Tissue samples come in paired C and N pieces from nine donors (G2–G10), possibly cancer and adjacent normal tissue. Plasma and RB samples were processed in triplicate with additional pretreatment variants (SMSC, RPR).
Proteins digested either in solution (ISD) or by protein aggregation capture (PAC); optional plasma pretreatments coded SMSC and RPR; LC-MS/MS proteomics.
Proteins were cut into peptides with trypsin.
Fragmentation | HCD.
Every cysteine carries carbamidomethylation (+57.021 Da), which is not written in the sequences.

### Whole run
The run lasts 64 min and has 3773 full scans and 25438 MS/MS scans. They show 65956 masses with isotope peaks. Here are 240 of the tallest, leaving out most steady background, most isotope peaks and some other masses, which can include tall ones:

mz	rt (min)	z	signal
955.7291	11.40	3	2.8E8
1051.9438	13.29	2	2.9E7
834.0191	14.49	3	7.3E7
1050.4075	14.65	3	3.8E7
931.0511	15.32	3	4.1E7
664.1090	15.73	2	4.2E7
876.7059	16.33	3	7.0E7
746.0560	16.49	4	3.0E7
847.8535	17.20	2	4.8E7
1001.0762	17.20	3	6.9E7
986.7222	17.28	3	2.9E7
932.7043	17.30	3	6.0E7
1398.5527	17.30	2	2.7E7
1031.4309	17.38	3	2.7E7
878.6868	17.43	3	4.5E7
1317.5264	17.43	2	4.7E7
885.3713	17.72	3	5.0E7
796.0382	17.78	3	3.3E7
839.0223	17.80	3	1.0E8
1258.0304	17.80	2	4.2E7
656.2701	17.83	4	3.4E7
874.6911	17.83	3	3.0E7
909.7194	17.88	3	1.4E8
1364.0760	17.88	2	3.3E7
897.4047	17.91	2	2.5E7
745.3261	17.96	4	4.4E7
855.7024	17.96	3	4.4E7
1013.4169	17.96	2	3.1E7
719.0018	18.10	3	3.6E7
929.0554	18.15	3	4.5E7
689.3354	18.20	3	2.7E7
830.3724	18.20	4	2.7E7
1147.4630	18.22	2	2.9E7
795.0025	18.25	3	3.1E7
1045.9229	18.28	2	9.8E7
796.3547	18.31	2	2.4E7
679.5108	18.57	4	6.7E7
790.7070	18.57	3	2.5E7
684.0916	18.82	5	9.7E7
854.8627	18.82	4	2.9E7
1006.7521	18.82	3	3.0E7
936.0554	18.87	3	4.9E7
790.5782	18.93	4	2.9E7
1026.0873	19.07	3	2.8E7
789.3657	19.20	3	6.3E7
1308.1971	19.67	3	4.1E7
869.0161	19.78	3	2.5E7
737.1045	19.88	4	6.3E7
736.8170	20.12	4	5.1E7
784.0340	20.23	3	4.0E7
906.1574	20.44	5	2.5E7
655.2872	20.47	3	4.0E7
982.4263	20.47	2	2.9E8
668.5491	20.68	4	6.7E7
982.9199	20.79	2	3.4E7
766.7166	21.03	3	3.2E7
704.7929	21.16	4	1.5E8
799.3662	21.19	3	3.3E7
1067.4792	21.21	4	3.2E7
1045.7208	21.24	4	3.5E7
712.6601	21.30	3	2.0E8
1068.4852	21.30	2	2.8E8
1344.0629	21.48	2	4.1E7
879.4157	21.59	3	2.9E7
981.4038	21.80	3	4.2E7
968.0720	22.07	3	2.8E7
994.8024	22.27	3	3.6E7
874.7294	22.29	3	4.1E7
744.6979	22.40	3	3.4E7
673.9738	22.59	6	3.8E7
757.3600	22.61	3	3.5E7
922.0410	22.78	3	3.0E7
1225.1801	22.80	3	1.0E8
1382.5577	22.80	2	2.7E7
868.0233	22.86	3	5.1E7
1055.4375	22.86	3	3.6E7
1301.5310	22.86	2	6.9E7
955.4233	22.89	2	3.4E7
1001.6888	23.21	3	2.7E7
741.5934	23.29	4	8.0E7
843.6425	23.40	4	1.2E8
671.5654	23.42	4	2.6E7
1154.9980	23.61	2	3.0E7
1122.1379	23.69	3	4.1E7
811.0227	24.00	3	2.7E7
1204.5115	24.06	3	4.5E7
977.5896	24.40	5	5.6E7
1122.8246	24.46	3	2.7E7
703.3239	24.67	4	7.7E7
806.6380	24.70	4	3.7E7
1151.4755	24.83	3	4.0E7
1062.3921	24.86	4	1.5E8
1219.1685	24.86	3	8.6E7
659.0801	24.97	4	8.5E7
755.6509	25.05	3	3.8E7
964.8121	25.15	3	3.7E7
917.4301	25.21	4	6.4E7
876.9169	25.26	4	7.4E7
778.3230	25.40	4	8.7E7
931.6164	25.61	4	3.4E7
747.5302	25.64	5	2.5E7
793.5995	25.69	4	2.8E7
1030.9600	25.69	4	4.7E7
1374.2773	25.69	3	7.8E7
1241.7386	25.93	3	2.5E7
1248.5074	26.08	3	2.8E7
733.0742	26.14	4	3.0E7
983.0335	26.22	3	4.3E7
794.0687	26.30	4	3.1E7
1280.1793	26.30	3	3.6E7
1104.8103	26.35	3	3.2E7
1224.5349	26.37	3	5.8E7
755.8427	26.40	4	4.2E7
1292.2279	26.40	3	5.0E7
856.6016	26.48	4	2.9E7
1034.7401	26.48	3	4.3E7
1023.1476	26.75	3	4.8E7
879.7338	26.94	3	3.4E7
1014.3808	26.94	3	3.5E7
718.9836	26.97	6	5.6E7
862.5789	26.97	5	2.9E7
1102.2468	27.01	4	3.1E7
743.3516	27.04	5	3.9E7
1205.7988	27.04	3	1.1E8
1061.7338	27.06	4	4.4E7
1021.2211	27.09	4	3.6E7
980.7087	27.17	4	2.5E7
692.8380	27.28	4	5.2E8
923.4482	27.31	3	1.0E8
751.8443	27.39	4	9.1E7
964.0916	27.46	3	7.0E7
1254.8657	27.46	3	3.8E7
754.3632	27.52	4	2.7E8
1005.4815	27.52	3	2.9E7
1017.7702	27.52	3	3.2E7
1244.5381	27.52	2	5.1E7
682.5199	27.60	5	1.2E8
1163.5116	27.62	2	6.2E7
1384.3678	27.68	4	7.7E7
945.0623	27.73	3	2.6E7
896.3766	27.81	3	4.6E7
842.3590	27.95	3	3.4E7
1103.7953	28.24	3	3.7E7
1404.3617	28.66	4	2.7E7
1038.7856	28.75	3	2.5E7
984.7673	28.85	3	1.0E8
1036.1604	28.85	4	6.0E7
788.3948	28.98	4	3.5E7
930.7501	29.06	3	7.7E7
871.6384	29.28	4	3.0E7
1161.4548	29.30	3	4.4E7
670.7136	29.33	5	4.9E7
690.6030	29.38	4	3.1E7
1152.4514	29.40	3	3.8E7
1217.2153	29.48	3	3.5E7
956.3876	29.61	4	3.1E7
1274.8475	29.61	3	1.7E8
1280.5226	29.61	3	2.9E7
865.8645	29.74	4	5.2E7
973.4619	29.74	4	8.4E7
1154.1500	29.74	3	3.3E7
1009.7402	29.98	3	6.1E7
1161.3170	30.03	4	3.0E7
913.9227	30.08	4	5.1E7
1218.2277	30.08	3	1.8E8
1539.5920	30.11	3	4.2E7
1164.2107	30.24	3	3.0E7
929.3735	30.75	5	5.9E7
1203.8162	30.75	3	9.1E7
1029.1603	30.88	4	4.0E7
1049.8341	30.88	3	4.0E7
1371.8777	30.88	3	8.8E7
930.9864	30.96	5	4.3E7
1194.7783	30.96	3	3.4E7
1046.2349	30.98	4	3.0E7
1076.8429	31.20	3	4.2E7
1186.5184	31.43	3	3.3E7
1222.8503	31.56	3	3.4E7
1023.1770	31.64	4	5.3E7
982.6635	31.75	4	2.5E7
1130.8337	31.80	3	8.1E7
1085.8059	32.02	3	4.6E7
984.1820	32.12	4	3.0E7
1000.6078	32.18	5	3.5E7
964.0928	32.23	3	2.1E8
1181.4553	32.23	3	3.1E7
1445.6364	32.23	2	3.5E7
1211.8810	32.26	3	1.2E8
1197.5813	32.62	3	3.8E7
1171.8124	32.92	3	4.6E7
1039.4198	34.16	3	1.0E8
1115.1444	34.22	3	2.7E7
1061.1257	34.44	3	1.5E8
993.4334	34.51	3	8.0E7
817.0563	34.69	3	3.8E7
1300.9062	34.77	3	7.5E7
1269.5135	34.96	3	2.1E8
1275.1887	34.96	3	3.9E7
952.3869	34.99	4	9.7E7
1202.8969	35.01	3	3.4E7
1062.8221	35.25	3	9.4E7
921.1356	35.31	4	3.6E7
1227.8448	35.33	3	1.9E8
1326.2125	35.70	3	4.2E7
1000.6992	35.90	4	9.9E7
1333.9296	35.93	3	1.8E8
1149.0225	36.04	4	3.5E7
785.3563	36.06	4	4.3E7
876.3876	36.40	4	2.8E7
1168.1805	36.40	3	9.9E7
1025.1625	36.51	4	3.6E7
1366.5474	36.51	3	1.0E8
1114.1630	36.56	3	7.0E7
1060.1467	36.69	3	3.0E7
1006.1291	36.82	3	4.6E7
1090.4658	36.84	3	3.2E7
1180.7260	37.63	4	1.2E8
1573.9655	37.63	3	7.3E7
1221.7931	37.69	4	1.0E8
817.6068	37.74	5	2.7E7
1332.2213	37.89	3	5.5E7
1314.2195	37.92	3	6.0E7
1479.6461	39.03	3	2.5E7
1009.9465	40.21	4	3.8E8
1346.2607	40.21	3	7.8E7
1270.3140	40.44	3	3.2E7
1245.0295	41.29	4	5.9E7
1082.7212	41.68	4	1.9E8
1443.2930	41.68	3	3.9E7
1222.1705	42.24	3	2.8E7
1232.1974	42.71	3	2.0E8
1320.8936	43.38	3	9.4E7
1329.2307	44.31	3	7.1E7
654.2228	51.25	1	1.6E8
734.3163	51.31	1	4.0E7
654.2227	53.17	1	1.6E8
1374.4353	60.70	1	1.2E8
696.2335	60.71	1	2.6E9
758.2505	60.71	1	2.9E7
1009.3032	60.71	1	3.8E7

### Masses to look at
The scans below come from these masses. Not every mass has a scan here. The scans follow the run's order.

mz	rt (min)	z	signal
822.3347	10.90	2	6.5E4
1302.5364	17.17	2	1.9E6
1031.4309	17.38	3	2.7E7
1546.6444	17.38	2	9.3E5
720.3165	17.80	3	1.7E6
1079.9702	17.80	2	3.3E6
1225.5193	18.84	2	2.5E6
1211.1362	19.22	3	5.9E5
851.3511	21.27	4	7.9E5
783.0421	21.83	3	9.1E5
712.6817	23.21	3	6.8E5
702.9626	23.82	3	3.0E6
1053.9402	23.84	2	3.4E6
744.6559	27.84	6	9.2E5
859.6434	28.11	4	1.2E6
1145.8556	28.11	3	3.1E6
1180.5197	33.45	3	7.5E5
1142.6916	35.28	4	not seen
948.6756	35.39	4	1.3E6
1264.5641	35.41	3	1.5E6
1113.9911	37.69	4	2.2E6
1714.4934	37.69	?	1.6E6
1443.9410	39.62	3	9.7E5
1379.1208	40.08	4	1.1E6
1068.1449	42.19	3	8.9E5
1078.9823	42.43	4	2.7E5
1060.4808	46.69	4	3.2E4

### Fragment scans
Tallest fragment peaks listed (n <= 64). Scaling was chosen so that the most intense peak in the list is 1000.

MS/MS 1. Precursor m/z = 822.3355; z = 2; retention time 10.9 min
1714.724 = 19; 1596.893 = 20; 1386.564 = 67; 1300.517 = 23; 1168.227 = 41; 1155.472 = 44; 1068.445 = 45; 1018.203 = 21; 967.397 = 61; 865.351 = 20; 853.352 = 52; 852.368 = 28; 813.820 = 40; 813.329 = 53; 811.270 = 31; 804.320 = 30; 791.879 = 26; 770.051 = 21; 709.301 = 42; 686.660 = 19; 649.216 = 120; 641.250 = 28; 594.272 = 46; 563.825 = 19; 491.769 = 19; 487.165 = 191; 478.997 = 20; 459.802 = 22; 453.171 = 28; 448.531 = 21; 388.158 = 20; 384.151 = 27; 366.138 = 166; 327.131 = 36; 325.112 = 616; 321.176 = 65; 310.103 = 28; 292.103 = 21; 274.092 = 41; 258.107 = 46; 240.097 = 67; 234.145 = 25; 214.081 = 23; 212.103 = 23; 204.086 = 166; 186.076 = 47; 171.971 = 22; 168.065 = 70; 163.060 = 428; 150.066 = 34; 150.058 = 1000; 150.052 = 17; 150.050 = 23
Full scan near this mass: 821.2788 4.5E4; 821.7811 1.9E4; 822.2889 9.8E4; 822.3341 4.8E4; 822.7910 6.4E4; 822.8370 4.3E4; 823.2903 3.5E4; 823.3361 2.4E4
Annotated peaks: y2 +SK = 234.15; y3 +S = 321.18; y6 +GSE = 594.27; y7 +N[+0.9840] = 709.30; y9 +GS = 853.35; y10 +N = 967.40; y11 +T = 1068.45; y12 +S = 1155.47; y15 +SGS = 1386.56; b2 +EQ = 258.11; b2-18 = 240.10; b3-18 = 327.13; b4-18 = 384.15; precursor-18(2+) = 813.33; precursor-17(2+) = 813.82
Best match: EQSGSSTNGSN[+0.9840]GSESSK
Conf.: 0.98

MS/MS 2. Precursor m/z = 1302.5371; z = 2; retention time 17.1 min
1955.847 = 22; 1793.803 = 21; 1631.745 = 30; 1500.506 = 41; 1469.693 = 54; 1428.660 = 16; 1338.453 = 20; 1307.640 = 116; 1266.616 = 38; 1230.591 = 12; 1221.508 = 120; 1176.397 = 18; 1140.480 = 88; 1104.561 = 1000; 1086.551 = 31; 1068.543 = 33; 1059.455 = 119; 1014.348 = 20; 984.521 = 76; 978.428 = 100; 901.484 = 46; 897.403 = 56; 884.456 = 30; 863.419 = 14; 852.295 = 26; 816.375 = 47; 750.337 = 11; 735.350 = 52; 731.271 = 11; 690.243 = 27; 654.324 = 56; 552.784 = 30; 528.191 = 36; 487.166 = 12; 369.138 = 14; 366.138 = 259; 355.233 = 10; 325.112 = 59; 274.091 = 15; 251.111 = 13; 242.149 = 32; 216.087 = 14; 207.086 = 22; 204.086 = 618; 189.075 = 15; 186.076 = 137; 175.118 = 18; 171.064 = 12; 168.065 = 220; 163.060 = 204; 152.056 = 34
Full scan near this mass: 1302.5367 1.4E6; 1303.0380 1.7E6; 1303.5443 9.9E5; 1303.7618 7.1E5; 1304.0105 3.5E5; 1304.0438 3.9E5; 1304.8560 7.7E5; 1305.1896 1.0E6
Annotated peaks: y1 +R = 175.12; b2 +LQ = 242.15; b3 +L = 355.23; ox HexNAc-2H2O = 168.07; ox HexNAc-H2O = 186.08; ox HexNAc = 204.09; ox HexHexNAc = 366.14; ox Hex2HexNAc = 528.19; Y1(2+) = 552.78; Y2(2+) = 654.32; Y3(2+) = 735.35; Y4(2+) = 816.38; Y5(2+) = 897.40; Y0 = 901.48; Y1 = 1104.56; Y2 = 1307.64; Y3 = 1469.69; Y4 = 1631.75; Y5 = 1793.80
Best match: LQLSNGN[+1702.5813]R
Conf.: 0.90

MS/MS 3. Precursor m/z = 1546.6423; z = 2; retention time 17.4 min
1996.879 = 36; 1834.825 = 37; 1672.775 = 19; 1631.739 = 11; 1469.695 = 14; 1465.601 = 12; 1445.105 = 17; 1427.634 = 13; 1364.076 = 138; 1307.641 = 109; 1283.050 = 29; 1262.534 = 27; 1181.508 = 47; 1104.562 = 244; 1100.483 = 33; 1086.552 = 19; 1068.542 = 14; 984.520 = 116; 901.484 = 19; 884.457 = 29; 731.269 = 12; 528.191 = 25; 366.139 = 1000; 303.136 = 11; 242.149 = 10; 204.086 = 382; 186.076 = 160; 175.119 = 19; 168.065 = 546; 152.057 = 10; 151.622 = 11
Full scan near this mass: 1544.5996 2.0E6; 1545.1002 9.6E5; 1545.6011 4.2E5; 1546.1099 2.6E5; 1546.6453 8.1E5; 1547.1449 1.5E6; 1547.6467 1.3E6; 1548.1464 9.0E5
Annotated peaks: y1 +R = 175.12; b2 +LQ = 242.15; ox HexNAc-2H2O = 168.07; ox HexNAc-H2O = 186.08; ox HexNAc = 204.09; ox HexHexNAc = 366.14; ox Hex2HexNAc = 528.19; Y0 = 901.48; Y1 = 1104.56; Y2 = 1307.64; Y3 = 1469.70; Y4 = 1631.74
Best match: LQLSNGN[+2190.7932]R
Conf.: 0.90

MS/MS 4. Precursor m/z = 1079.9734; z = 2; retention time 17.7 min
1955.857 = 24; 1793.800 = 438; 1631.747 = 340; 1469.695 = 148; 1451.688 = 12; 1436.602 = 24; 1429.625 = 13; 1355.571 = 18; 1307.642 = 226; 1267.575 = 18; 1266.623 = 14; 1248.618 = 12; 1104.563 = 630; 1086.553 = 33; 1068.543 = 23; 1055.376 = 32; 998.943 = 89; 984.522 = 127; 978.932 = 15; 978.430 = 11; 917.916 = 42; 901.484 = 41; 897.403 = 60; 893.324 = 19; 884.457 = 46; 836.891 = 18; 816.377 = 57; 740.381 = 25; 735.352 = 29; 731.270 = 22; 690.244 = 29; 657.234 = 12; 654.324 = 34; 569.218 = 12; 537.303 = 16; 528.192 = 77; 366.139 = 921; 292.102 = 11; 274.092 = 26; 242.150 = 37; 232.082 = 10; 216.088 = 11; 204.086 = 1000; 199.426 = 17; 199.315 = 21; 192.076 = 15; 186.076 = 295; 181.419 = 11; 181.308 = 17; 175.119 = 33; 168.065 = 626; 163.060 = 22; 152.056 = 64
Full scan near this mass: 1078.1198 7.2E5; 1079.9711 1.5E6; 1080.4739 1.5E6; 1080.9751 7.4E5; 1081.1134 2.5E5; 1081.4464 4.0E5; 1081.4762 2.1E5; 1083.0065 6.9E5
Annotated peaks: y1 +R = 175.12; b2 +LQ = 242.15; ox HexNAc-2H2O = 168.07; ox HexNAc-H2O = 186.08; ox HexNAc = 204.09; ox HexHexNAc = 366.14; ox Hex2HexNAc = 528.19; Y2(2+) = 654.32; Y3(2+) = 735.35; Y4(2+) = 816.38; Y5(2+) = 897.40; Y0 = 901.48; Y1 = 1104.56; Y2 = 1307.64; Y3 = 1469.70; Y4 = 1631.75; Y5 = 1793.80
Best match: LQLSNGNR carrying about 1257 Da of N-glycan of unsettled composition
Conf.: 0.90

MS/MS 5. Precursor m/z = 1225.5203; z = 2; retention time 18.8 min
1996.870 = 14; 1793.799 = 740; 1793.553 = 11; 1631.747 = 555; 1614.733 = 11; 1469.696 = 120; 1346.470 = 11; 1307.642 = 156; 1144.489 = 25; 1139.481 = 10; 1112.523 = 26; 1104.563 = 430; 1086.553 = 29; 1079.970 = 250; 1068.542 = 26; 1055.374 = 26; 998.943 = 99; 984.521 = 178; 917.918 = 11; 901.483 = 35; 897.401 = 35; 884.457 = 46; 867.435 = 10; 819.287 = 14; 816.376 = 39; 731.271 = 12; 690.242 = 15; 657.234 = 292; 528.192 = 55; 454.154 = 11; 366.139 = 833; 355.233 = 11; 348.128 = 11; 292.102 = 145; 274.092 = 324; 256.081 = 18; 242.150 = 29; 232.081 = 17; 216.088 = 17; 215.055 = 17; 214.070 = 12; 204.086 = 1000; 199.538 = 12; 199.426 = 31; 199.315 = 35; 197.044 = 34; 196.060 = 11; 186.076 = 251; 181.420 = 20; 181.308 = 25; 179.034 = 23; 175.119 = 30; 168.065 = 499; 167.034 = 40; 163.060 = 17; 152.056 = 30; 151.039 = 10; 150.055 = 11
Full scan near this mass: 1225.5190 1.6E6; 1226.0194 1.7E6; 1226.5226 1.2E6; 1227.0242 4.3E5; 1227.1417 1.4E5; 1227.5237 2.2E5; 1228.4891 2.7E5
Annotated peaks: y1 +R = 175.12; b2 +LQ = 242.15; b3 +L = 355.23; ox HexNAc-2H2O = 168.07; ox HexNAc-H2O = 186.08; ox HexNAc = 204.09; ox NeuAc-H2O = 274.09; ox NeuAc = 292.10; ox HexHexNAc = 366.14; ox Hex2HexNAc = 528.19; ox HexHexNAcNeuAc = 657.23; Y4(2+) = 816.38; Y5(2+) = 897.40; Y0 = 901.48; Y1 = 1104.56; Y2 = 1307.64; Y3 = 1469.70; Y4 = 1631.75; Y5 = 1793.80
Best match: LQLSNGN[+1548.5448]R
Conf.: 0.90

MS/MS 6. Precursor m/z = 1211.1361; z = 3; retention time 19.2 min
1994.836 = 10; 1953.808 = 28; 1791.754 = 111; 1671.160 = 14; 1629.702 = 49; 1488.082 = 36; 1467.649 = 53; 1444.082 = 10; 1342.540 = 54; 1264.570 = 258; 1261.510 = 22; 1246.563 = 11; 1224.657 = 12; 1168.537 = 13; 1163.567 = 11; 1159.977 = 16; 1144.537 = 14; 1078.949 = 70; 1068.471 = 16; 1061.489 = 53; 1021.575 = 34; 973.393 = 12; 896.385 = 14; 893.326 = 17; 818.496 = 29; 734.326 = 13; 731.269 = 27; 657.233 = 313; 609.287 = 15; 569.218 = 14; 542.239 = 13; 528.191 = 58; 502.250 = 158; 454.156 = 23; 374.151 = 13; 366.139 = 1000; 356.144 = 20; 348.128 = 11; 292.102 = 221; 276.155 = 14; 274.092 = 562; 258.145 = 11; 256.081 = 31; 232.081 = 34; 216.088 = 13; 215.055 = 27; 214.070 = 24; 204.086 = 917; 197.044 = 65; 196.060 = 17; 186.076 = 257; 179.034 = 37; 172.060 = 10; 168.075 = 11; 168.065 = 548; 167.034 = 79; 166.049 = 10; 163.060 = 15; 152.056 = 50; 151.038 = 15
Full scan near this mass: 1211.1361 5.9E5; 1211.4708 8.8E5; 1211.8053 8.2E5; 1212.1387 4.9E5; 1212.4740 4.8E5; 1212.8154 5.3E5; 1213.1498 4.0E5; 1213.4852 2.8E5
Annotated peaks: y2 +EK = 276.16; y4 +PE = 502.25; b3 +VNC = 374.15; y2-18 = 258.15; b3-18 = 356.14; b5-18 = 542.24; ox HexNAc-2H2O = 168.07; ox HexNAc-H2O = 186.08; ox HexNAc = 204.09; ox NeuAc-H2O = 274.09; ox NeuAc = 292.10; ox HexHexNAc = 366.14; ox Hex2HexNAc = 528.19; ox HexHexNAcNeuAc = 657.23; Y2(2+) = 734.33; Y4(2+) = 896.39; Y0 = 1061.49; Y1 = 1264.57; Y2 = 1467.65; Y3 = 1629.70; Y4 = 1791.75; Y5 = 1953.81
Best match: VN[+2569.9046]CSVPEEK
Conf.: 0.90

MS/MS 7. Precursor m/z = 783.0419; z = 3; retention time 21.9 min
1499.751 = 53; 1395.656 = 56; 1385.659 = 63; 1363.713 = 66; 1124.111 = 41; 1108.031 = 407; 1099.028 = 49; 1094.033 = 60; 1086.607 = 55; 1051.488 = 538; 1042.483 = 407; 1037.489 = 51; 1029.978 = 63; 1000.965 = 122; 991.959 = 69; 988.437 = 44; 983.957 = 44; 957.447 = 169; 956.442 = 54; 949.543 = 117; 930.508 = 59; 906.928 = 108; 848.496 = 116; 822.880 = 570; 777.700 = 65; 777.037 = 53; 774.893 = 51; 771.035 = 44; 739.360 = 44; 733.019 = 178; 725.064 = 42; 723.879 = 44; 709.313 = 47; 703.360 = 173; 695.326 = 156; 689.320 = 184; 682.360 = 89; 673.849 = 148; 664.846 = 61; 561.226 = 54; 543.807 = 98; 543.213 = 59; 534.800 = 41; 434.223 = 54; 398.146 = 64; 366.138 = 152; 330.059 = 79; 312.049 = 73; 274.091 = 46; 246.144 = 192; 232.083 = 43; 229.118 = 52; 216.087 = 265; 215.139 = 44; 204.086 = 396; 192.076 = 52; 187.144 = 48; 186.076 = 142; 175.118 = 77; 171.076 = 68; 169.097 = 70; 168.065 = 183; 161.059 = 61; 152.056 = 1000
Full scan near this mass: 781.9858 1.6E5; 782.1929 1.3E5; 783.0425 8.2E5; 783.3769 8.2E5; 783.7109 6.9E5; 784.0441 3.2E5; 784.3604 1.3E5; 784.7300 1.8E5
Annotated peaks: y2 +LN = 246.14; y4 +ST = 434.22; y7 +PAT = 703.36; b8 = 561.23; b9 +K = 689.32; b12 +PSD = 988.44; b17(2+) = 709.31; b19(2+) +AR = 822.88; b21(2+) +PA = 906.93; b22(2+) +T = 957.45; b23(2+) +S = 1000.97; b24(2+) +T = 1051.49; b25(2+) +L = 1108.03; y2-17 = 229.12; b8-18 = 543.21; b23-18(2+) = 991.96; b24-18(2+) = 1042.48; b25-18(2+) = 1099.03; precursor-18(3+) = 777.04; int. PA = 169.10; int. TL-28 = 187.14; int. TL = 215.14
Best match: GSSGGSGAKPSDAASEAARPATSTLN
Conf.: 0.90

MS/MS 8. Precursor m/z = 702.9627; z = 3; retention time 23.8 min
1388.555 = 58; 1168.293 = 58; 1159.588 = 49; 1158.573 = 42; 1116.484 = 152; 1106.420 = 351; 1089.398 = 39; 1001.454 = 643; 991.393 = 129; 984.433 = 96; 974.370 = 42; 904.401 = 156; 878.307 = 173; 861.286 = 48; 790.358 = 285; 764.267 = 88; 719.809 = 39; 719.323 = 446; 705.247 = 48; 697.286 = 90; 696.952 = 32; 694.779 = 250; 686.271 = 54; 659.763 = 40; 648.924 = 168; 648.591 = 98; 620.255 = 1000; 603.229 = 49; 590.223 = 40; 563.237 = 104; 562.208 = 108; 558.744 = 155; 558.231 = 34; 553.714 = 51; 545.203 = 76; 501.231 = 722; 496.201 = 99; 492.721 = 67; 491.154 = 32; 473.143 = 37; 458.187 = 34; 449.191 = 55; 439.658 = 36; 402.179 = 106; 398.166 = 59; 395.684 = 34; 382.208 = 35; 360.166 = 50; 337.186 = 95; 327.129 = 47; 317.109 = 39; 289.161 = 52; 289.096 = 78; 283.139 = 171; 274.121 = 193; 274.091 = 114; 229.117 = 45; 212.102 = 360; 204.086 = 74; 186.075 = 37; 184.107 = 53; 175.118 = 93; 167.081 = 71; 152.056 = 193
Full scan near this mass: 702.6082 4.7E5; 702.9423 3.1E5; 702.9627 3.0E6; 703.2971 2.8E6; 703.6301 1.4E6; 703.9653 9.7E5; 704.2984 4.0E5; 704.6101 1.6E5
Annotated peaks: y1 +R = 175.12; y2 +N = 289.16; y3 +C = 449.19; y4 +N = 563.24; y5 +G = 620.26; y6 +V = 719.32; y6(2+) = 360.17; y7 +A = 790.36; y7(2+) = 395.68; y8 +N = 904.40; y9 +P = 1001.45; y9(2+) = 501.23; y10 +D = 1116.48; y10(2+) = 558.74; b2 +LC = 274.12; b3 +Q = 402.18; b4 +C = 562.21; b6 +SD = 764.27; b7 +N = 878.31; b8 +I = 991.39; b9 +D = 1106.42; b12 +PNA = 1388.56; y5-17 = 603.23; y9-17 = 984.43; y9-17(2+) = 492.72; b7-17 = 861.29; b8-17 = 974.37; b9-17 = 1089.40; precursor-18(3+) = 696.95; precursor-17(3+) = 697.29; int. PN-28 = 184.11; int. PN = 212.10; int. ID = 229.12; int. PNA = 283.14; int. CQ = 289.10; int. SDN = 317.11; int. DPN = 327.13; int. PNAV = 382.21; int. DPNA = 398.17; int. DNID = 458.19; int. QCSD = 491.15
Best match: LCQCSDNIDPNAVGNCNR
Conf.: 0.99

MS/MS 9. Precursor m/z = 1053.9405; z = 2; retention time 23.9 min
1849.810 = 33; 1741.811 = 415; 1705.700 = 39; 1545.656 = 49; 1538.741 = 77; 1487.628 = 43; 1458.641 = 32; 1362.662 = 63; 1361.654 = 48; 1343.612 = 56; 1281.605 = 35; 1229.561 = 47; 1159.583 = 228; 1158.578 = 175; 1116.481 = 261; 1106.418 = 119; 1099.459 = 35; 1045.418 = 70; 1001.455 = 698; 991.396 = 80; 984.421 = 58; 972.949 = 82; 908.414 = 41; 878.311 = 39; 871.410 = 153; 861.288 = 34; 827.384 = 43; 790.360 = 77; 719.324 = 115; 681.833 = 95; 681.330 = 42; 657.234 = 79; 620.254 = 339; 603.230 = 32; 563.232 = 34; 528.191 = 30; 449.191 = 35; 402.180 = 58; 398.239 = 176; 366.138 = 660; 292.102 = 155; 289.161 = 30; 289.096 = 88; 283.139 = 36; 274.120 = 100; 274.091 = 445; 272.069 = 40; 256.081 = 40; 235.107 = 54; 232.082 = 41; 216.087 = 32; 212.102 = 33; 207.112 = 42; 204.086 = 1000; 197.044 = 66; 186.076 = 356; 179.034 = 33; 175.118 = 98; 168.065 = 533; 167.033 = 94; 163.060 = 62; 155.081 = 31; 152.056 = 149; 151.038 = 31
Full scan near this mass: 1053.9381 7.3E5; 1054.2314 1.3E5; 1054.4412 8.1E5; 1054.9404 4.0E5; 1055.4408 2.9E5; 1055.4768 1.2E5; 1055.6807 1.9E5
Same neutral mass as scan 8, at another charge and at about the same time. Shared peaks include that scan's y2, y3, y4, y5, y6, y7, y9 and y10.
Annotated peaks: y1 +R = 175.12; y2 +N = 289.16; y3 +C = 449.19; y4 +N = 563.23; y5 +G = 620.25; y6 +V = 719.32; y7 +A = 790.36; y9 +PN = 1001.46; y10 +D = 1116.48; y11 +I = 1229.56; y12 +N = 1343.61; y13 +D = 1458.64; y14 +S = 1545.66; y15 +C = 1705.70; b2 +LC = 274.12; b3 +Q = 402.18; b7 = 878.31; b8 +I = 991.40; b9 +D = 1106.42; b13 = 1487.63; y5-17 = 603.23; y9-17 = 984.42; y10-17 = 1099.46; b7-17 = 861.29; precursor-17(2+) = 1045.42; int. PNA = 283.14
Best match: LCQCSDNIDPNAVGNCNR
Conf.: 0.99

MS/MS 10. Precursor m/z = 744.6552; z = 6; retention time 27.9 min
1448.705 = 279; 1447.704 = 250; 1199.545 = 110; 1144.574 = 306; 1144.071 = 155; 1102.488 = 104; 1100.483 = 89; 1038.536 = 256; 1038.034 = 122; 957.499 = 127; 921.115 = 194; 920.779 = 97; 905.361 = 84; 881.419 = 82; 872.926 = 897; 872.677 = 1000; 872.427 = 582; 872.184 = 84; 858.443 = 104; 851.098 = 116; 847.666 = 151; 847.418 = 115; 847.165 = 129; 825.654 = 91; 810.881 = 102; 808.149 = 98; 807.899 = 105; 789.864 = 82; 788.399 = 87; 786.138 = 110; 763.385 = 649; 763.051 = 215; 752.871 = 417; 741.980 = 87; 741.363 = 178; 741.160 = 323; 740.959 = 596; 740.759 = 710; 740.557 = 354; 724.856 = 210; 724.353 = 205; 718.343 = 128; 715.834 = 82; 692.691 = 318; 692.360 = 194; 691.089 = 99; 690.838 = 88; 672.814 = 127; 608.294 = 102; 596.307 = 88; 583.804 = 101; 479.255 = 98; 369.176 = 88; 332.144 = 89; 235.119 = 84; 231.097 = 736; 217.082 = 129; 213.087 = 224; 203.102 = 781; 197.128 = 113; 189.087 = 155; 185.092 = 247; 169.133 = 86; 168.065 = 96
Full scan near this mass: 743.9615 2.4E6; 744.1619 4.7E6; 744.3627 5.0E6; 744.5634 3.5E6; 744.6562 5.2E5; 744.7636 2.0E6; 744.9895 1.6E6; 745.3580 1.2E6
Annotated peaks: y9 = 957.50; y9(2+) = 479.26; y11(2+) +EE = 608.29; y12(2+) +E = 672.81; y14(2+) +SF = 789.86; y23(3+) = 905.36; b10(2+) = 596.31; b12(2+) +ED = 718.34; b14(2+) +QG = 810.88; b6-18 = 724.35
Best match: LLRDDEAHLQEDQGEEECFHDCSASFEEEPGADKVENK
Conf.: 0.60

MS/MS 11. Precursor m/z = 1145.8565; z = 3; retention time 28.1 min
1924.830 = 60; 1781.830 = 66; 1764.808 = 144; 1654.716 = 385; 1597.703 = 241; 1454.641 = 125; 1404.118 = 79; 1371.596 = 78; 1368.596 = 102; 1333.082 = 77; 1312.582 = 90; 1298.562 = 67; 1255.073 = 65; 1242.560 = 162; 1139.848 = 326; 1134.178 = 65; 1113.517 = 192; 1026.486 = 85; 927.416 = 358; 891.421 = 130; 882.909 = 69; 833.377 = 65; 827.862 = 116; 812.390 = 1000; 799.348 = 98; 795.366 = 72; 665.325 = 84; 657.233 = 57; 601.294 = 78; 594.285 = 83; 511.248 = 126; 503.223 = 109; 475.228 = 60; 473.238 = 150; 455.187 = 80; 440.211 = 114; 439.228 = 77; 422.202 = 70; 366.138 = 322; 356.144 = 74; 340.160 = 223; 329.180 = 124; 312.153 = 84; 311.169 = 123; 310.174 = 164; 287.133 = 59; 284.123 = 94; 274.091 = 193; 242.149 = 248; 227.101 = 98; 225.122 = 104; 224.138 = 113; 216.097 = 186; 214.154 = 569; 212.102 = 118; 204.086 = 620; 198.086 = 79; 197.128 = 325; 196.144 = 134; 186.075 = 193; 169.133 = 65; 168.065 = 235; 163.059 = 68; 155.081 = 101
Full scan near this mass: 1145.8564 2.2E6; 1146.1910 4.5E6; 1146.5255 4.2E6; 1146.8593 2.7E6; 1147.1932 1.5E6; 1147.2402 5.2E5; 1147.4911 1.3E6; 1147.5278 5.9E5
Annotated peaks: y2 +YK = 310.17; y3 +Y = 473.24; y4 +Q = 601.29; y6 +PN = 812.39; y7 +D = 927.42; y8 +V = 1026.49; y9 +S = 1113.52; y10 +E = 1242.56; y11 +E = 1371.60; y13 +PE = 1597.70; y13(2+) = 799.35; y14 +G = 1654.72; y14(2+) = 827.86; y24(2+) = 1333.08; y25(2+) +A = 1368.60; y26(2+) +A = 1404.12; y27(2+) +T = 1454.64; b2 +QL = 242.15; b3 +S = 329.18; b18 = 1781.83; b18(2+) = 891.42; b25(2+) = 1255.07; b26(2+) +D = 1312.58; y6-17 = 795.37; b2-18 = 224.14; b2-17 = 225.12; b3-18 = 311.17; b3-17 = 312.15; b4-18 = 439.23; b4-17 = 440.21; b5-17 = 511.25; b17-17(2+) = 833.38; b18-17 = 1764.81; b18-17(2+) = 882.91; a2 = 214.15; precursor-18(3+) = 1139.85; int. GP = 155.08; int. SQ-18 = 198.09; int. PN = 212.10; int. SQ = 216.10; int. PE = 227.10; int. GPE = 284.12; int. SQA = 287.13; int. HTT = 340.16; int. PEE = 356.14; int. QYY = 455.19; int. PNQY = 503.22
Best match: QLSQATAAATNHTTDNGVGPEEESVDPNQYYK
Conf.: 0.99

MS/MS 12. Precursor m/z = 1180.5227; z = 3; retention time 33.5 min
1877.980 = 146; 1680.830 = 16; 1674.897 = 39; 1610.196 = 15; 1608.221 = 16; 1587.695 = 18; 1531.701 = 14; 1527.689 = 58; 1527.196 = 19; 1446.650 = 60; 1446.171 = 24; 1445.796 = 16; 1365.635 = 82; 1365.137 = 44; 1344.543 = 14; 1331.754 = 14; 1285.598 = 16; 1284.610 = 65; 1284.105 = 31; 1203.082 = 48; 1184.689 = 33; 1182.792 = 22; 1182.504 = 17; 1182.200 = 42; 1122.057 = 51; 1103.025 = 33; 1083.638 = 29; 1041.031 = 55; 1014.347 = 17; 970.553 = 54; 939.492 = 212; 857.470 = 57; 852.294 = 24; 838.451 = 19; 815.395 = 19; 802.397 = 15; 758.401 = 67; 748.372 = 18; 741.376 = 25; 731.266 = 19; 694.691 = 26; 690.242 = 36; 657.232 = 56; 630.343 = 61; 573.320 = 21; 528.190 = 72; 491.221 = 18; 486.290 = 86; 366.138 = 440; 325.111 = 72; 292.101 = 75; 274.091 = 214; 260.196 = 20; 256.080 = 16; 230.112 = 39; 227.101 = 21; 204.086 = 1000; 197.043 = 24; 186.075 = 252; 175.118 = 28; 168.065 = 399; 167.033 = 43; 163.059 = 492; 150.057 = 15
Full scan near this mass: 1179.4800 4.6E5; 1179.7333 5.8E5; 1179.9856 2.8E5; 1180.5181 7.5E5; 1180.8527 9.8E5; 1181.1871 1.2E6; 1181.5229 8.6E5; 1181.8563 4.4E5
Annotated peaks: y2 +LK = 260.20; y4 +PE = 486.29; y5 +S = 573.32; y6 +G = 630.34; y7 +Q = 758.40; y8 +V = 857.47; y9 +L = 970.55; y10 +L = 1083.64; y11 +T = 1184.69; y12 +F = 1331.75; y13 +N = 1445.80; b2 +TQ = 230.11; b4 +NF = 491.22; y7-17 = 741.38; ox HexNAc-2H2O = 168.07; ox HexNAc-H2O = 186.08; ox HexNAc = 204.09; ox HexHexNAc = 366.14; ox Hex2HexNAc = 528.19; Y3(3+) = 748.37; Y4(3+) = 802.40; Y1(2+) = 939.49; Y2(2+) = 1041.03; Y3(2+) = 1122.06; Y4(2+) = 1203.08; Y5(2+) = 1284.11; Y0 = 1674.90; Y1 = 1877.98; int. PE = 227.10; Y5(2+) 13C = 1284.61
Best match: TQNFTLLVQGSPELK plus an N-glycan near 1865 Da; its composition is open
Conf.: 0.90

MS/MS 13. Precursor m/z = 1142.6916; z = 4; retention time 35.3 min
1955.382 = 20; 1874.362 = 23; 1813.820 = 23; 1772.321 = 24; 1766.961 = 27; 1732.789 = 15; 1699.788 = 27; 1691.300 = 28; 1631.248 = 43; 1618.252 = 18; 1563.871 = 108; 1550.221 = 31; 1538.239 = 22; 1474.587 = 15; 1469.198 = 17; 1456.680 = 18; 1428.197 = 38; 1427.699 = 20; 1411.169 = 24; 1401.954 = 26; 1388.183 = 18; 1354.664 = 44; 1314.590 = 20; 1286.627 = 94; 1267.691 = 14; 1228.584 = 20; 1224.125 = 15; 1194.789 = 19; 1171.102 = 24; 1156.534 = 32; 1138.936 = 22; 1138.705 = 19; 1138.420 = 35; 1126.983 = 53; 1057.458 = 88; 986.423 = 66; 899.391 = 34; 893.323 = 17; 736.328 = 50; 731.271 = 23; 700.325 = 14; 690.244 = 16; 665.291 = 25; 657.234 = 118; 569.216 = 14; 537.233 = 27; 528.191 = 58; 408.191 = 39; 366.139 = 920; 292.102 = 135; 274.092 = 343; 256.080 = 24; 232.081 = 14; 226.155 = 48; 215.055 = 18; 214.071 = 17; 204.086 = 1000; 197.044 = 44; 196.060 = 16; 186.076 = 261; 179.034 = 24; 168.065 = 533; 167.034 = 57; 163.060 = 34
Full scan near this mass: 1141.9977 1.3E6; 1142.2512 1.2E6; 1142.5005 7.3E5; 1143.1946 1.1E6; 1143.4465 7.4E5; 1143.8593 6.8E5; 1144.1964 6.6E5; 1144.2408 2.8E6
Annotated peaks: y3 +CTK = 408.19; y4 +E = 537.23; y5 +Q = 665.29; y6 +A = 736.33; y7 +Y = 899.39; y8 +S = 986.42; y9 +A = 1057.46; y10 +V = 1156.53; y12 +SA = 1314.59; b30(3+) = 1171.10; b31(3+) +A = 1194.79
Best match: VDPKPFYEACVHDSCSCDTGGDCECFCSAVASYAQECTK
Conf.: 0.90

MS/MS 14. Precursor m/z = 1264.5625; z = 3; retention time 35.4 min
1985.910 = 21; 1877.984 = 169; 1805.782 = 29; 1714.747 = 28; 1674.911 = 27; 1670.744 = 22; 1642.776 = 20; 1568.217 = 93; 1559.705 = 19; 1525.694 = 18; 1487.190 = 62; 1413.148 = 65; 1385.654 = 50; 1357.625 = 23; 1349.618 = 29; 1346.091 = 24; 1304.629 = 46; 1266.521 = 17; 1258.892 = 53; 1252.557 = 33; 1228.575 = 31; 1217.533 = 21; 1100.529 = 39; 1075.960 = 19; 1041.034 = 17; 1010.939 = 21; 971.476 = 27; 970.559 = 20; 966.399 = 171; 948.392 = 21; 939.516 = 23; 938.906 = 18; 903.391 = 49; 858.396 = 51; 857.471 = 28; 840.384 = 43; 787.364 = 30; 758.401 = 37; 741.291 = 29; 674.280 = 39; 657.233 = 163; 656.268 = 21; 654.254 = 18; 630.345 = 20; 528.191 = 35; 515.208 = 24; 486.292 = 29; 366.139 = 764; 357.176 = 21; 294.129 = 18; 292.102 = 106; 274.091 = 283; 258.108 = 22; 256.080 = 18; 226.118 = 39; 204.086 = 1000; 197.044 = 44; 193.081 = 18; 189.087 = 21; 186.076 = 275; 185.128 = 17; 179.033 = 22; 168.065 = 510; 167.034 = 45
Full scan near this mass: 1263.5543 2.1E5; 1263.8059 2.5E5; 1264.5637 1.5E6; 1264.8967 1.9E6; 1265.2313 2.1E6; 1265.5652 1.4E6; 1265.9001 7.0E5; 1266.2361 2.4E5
Annotated peaks: y4 = 486.29; y6 +GS = 630.35; y7 +Q = 758.40; y8 +V = 857.47; y9 +L = 970.56; ox HexNAc-2H2O = 168.07; ox HexNAc-H2O = 186.08; ox HexNAc = 204.09; ox NeuAc-H2O = 274.09; ox NeuAc = 292.10; ox HexHexNAc = 366.14; ox Hex2HexNAc = 528.19; ox HexHexNAcNeuAc = 657.23; Y2(2+) = 1041.03; Y0 = 1674.91; Y1 = 1877.98
Best match: TQN[+2116.7564]FTLLVQGSPELK
Conf.: 0.90

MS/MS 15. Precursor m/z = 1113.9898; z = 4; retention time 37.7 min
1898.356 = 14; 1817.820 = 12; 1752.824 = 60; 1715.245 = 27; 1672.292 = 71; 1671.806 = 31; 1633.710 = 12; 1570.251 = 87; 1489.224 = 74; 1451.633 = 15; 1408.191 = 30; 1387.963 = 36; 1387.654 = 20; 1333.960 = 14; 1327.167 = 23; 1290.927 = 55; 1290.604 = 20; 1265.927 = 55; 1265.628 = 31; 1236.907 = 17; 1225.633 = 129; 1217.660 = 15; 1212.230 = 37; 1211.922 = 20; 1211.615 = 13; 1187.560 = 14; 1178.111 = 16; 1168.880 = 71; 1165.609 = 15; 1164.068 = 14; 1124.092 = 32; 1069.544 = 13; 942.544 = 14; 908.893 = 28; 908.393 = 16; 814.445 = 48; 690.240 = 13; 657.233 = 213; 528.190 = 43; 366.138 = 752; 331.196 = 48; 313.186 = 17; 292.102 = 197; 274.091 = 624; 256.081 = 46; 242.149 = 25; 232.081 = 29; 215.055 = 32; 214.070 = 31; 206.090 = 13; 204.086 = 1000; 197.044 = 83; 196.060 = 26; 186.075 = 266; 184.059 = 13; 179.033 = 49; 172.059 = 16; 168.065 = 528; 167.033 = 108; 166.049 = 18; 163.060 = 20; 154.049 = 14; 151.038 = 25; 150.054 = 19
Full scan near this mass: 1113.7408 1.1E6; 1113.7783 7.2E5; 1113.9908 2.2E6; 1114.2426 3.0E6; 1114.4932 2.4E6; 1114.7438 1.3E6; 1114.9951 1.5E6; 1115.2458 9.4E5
Annotated peaks: y3 +PSK = 331.20; y7 = 814.45; y8 +K = 942.54; y10 +FQ = 1217.66; b2 +LQ = 242.15; b3 +A = 313.19; ox HexNAc-2H2O = 168.07; ox HexNAc-H2O = 186.08; ox HexNAc = 204.09; ox NeuAc-H2O = 274.09; ox NeuAc = 292.10; ox HexHexNAc = 366.14; ox Hex2HexNAc = 528.19; ox HexHexNAcNeuAc = 657.23; Y0(2+) = 1124.09; Y1(2+) = 1225.63; Y2(2+) = 1327.17; Y3(2+) = 1408.19; Y4(2+) = 1489.22; Y5(2+) = 1570.25
Best match: LQAPLN[+2204.7724]YTEFQKPICLPSK picked at isotope +1
Conf.: 0.90

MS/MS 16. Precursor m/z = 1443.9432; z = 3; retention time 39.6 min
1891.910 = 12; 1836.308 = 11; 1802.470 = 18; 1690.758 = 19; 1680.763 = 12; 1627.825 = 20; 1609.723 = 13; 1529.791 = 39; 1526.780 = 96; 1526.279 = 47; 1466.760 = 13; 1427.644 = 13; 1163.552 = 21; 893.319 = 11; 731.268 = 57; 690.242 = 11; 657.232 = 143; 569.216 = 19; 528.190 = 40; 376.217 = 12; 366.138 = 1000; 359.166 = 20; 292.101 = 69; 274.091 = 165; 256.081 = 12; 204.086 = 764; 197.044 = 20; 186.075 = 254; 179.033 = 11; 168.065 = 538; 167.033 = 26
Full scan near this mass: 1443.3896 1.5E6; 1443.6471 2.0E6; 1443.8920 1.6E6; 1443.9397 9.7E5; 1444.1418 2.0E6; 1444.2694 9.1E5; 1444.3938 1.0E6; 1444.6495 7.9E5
Annotated peaks: no assignments
Best match: unassigned

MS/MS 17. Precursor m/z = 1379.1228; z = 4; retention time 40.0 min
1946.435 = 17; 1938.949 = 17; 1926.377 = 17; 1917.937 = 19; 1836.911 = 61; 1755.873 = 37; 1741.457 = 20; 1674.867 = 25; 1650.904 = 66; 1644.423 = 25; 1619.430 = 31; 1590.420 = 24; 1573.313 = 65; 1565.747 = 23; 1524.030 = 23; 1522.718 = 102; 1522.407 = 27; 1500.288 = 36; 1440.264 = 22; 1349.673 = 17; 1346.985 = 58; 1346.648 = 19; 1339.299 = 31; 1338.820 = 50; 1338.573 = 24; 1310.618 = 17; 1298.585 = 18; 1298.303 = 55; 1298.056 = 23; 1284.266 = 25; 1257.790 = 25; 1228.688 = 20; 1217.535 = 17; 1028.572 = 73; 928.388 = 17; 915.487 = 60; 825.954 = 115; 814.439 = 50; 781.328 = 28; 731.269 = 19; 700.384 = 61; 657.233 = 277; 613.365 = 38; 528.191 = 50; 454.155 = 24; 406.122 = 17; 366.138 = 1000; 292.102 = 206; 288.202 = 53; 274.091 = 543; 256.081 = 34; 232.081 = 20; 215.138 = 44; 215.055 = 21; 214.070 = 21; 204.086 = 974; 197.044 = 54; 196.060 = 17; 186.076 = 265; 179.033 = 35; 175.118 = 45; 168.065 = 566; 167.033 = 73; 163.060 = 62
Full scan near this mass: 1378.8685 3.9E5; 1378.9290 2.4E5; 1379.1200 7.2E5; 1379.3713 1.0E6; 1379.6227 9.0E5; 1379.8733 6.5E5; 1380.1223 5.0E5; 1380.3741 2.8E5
Annotated peaks: y1 +R = 175.12; y2 +L = 288.20; y5 +PVE = 613.37; y7 +NS = 814.44; y8 +T = 915.49; y9 +L = 1028.57; y11 +TV = 1228.69; y15 = 1650.90; y15(2+) = 825.95; ox HexNAc-2H2O = 168.07; ox HexNAc-H2O = 186.08; ox HexNAc = 204.09; ox NeuAc-H2O = 274.09; ox NeuAc = 292.10; ox HexHexNAc = 366.14; ox Hex2HexNAc = 528.19; ox HexHexNAcNeuAc = 657.23; Y1(2+) = 1500.29; Y1+Fuc(2+) = 1573.31; int. IT = 215.14
Best match: RSN[+2715.9626]YTPITNVPPEVTVLTNSPVELR picked at isotope +1
Conf.: 0.90

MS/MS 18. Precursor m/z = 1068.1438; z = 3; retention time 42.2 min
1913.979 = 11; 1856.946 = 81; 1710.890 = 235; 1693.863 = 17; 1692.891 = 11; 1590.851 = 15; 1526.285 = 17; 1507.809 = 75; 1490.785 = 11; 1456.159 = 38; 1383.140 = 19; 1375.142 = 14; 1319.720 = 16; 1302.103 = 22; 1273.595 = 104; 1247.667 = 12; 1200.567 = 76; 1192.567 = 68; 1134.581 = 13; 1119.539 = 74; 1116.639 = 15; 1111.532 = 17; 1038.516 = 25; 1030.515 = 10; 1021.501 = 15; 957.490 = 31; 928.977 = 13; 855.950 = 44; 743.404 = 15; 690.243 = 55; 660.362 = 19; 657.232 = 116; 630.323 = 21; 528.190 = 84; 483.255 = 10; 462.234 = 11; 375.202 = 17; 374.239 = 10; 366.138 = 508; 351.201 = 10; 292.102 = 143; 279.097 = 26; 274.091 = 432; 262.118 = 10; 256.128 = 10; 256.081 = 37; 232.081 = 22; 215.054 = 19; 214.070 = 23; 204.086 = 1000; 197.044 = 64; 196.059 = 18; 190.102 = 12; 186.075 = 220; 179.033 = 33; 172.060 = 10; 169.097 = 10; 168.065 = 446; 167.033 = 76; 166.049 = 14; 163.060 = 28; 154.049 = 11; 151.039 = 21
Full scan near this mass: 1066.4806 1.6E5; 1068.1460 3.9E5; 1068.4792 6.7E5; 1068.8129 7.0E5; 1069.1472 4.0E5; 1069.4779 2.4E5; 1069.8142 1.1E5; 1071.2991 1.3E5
Annotated peaks: y3 +LNK = 374.24; y10 = 1116.64; b2 +YD = 279.10; b9 = 1021.50; b10 +I = 1134.58; b11 +L = 1247.67; ox HexNAc-2H2O = 168.07; ox HexNAc-H2O = 186.08; ox HexNAc = 204.09; ox NeuAc-H2O = 274.09; ox NeuAc = 292.10; ox HexHexNAc = 366.14; ox Hex2HexNAc = 528.19; ox HexHexNAcNeuAc = 657.23; Y1(2+) = 855.95; Y1+Fuc(2+) = 928.98; Y2(2+) = 957.49; Y2+Fuc(2+) = 1030.52; Y3(2+) = 1038.52; Y4(2+) = 1119.54; Y5(2+) = 1200.57; Y0 = 1507.81; Y1 = 1710.89; Y1+Fuc = 1856.95; Y2 = 1913.98; int. PA = 169.10; int. PAS = 256.13; int. NF = 262.12; int. INF = 375.20; int. SINF = 462.23; int. PASIN = 483.26; int. PASINF = 630.32
Best match: YDLPASINFILN[+1694.6027]K
Conf.: 0.90

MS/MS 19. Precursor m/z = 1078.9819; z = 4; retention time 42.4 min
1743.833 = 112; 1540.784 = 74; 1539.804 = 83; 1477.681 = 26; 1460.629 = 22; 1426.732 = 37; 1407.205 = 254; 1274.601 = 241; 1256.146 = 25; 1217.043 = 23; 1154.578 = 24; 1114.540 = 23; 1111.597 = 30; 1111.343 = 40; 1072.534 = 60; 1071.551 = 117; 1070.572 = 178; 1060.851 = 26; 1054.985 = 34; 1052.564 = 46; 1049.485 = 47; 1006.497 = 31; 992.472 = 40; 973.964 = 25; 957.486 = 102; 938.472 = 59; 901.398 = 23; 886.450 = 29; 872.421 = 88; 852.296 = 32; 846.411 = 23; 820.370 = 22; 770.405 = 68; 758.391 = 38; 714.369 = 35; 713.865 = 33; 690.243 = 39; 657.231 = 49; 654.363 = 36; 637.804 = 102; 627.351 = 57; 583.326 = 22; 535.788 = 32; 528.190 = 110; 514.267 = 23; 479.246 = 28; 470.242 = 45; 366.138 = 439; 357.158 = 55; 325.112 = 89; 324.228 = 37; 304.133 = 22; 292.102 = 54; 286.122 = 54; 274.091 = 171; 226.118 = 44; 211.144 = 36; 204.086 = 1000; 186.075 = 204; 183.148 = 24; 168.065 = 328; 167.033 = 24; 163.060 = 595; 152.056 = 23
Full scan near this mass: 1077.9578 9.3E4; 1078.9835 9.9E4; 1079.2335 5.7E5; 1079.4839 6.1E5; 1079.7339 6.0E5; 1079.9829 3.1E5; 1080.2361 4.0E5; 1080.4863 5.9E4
Annotated peaks: no assignments
Best match: no peptide assigned

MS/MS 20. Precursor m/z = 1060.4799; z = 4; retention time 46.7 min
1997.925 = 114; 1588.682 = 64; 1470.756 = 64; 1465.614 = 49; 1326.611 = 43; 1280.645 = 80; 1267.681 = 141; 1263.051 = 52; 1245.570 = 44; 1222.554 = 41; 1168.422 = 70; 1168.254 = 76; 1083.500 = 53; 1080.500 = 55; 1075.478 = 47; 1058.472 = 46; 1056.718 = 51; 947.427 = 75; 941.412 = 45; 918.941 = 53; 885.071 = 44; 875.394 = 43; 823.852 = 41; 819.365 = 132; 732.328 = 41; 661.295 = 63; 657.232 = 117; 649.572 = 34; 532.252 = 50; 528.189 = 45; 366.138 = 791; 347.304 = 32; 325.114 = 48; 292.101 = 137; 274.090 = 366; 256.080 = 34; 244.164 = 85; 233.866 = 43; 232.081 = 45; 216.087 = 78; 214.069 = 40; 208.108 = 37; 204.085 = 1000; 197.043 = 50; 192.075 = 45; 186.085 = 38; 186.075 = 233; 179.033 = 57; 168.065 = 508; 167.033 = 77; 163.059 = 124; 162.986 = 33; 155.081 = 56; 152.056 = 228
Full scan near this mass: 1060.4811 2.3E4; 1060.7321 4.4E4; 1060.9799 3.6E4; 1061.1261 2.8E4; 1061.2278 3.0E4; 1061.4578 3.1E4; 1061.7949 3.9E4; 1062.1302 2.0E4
Annotated peaks: y2 +PK = 244.16; y4 +CQ = 532.25; y5 +E = 661.30; y6 +A = 732.33; y7 +S = 819.37; y8 +Q = 947.43; y9 +Q = 1075.48; y10 +F = 1222.55; y15(2+) = 875.39; b2 +GP = 155.08; b16 = 1588.68
Best match: GPLPS[+79.9663]PTAGLEESSGQGPSS[+79.9663]PVALLGQVQDFQQSAECQPK
Conf.: 0.50
Close rivals: GPLPS[+79.9663]PTAGLEESSGQGPS[+79.9663]SPVALLGQVQDFQQSAECQPK (0.10); GPLPSPTAGLEES[+79.9663]SGQGPSS[+79.9663]PVALLGQVQDFQQSAECQPK (0.05); GPLPSPTAGLEESS[+79.9663]GQGPSS[+79.9663]PVALLGQVQDFQQSAECQPK (0.05)

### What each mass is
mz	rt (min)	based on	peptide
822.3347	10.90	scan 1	EQSGSSTNGSN[+0.9840]GSESSK
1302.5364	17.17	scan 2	LQLSNGN[+1702.5813]R
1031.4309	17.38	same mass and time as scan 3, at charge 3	LQLSNGN[+2190.7932]R
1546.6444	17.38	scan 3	LQLSNGN[+2190.7932]R
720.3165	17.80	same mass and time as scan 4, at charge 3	LQLSNGNR carrying about 1257 Da of N-glycan of unsettled composition
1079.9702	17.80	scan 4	LQLSNGNR carrying about 1257 Da of N-glycan of unsettled composition
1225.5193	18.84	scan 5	LQLSNGN[+1548.5448]R
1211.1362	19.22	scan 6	VN[+2569.9046]CSVPEEK
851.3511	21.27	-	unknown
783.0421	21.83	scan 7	GSSGGSGAKPSDAASEAARPATSTLN
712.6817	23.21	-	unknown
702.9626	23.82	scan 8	LCQCSDNIDPNAVGNCNR
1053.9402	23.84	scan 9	LCQCSDNIDPNAVGNCNR
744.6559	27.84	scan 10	LLRDDEAHLQEDQGEEECFHDCSASFEEEPGADKVENK (uncertain)
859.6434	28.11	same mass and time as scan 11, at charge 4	QLSQATAAATNHTTDNGVGPEEESVDPNQYYK
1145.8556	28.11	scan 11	QLSQATAAATNHTTDNGVGPEEESVDPNQYYK
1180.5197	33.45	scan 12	TQNFTLLVQGSPELK, glycosylated (about 1865 Da of glycan, composition uncertain)
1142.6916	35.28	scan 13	VDPKPFYEACVHDSCSCDTGGDCECFCSAVASYAQECTK
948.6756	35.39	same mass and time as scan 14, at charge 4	TQN[+2116.7564]FTLLVQGSPELK
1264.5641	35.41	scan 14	TQN[+2116.7564]FTLLVQGSPELK
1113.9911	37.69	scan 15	LQAPLN[+2204.7724]YTEFQKPICLPSK picked at isotope +1
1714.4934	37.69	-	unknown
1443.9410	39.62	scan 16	unknown
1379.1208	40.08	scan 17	RSN[+2715.9626]YTPITNVPPEVTVLTNSPVELR picked at isotope +1
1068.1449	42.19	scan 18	YDLPASINFILN[+1694.6027]K
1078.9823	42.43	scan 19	unknown
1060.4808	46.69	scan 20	GPLPS[+79.9663]PTAGLEESSGQGPSS[+79.9663]PVALLGQVQDFQQSAECQPK (only a guess)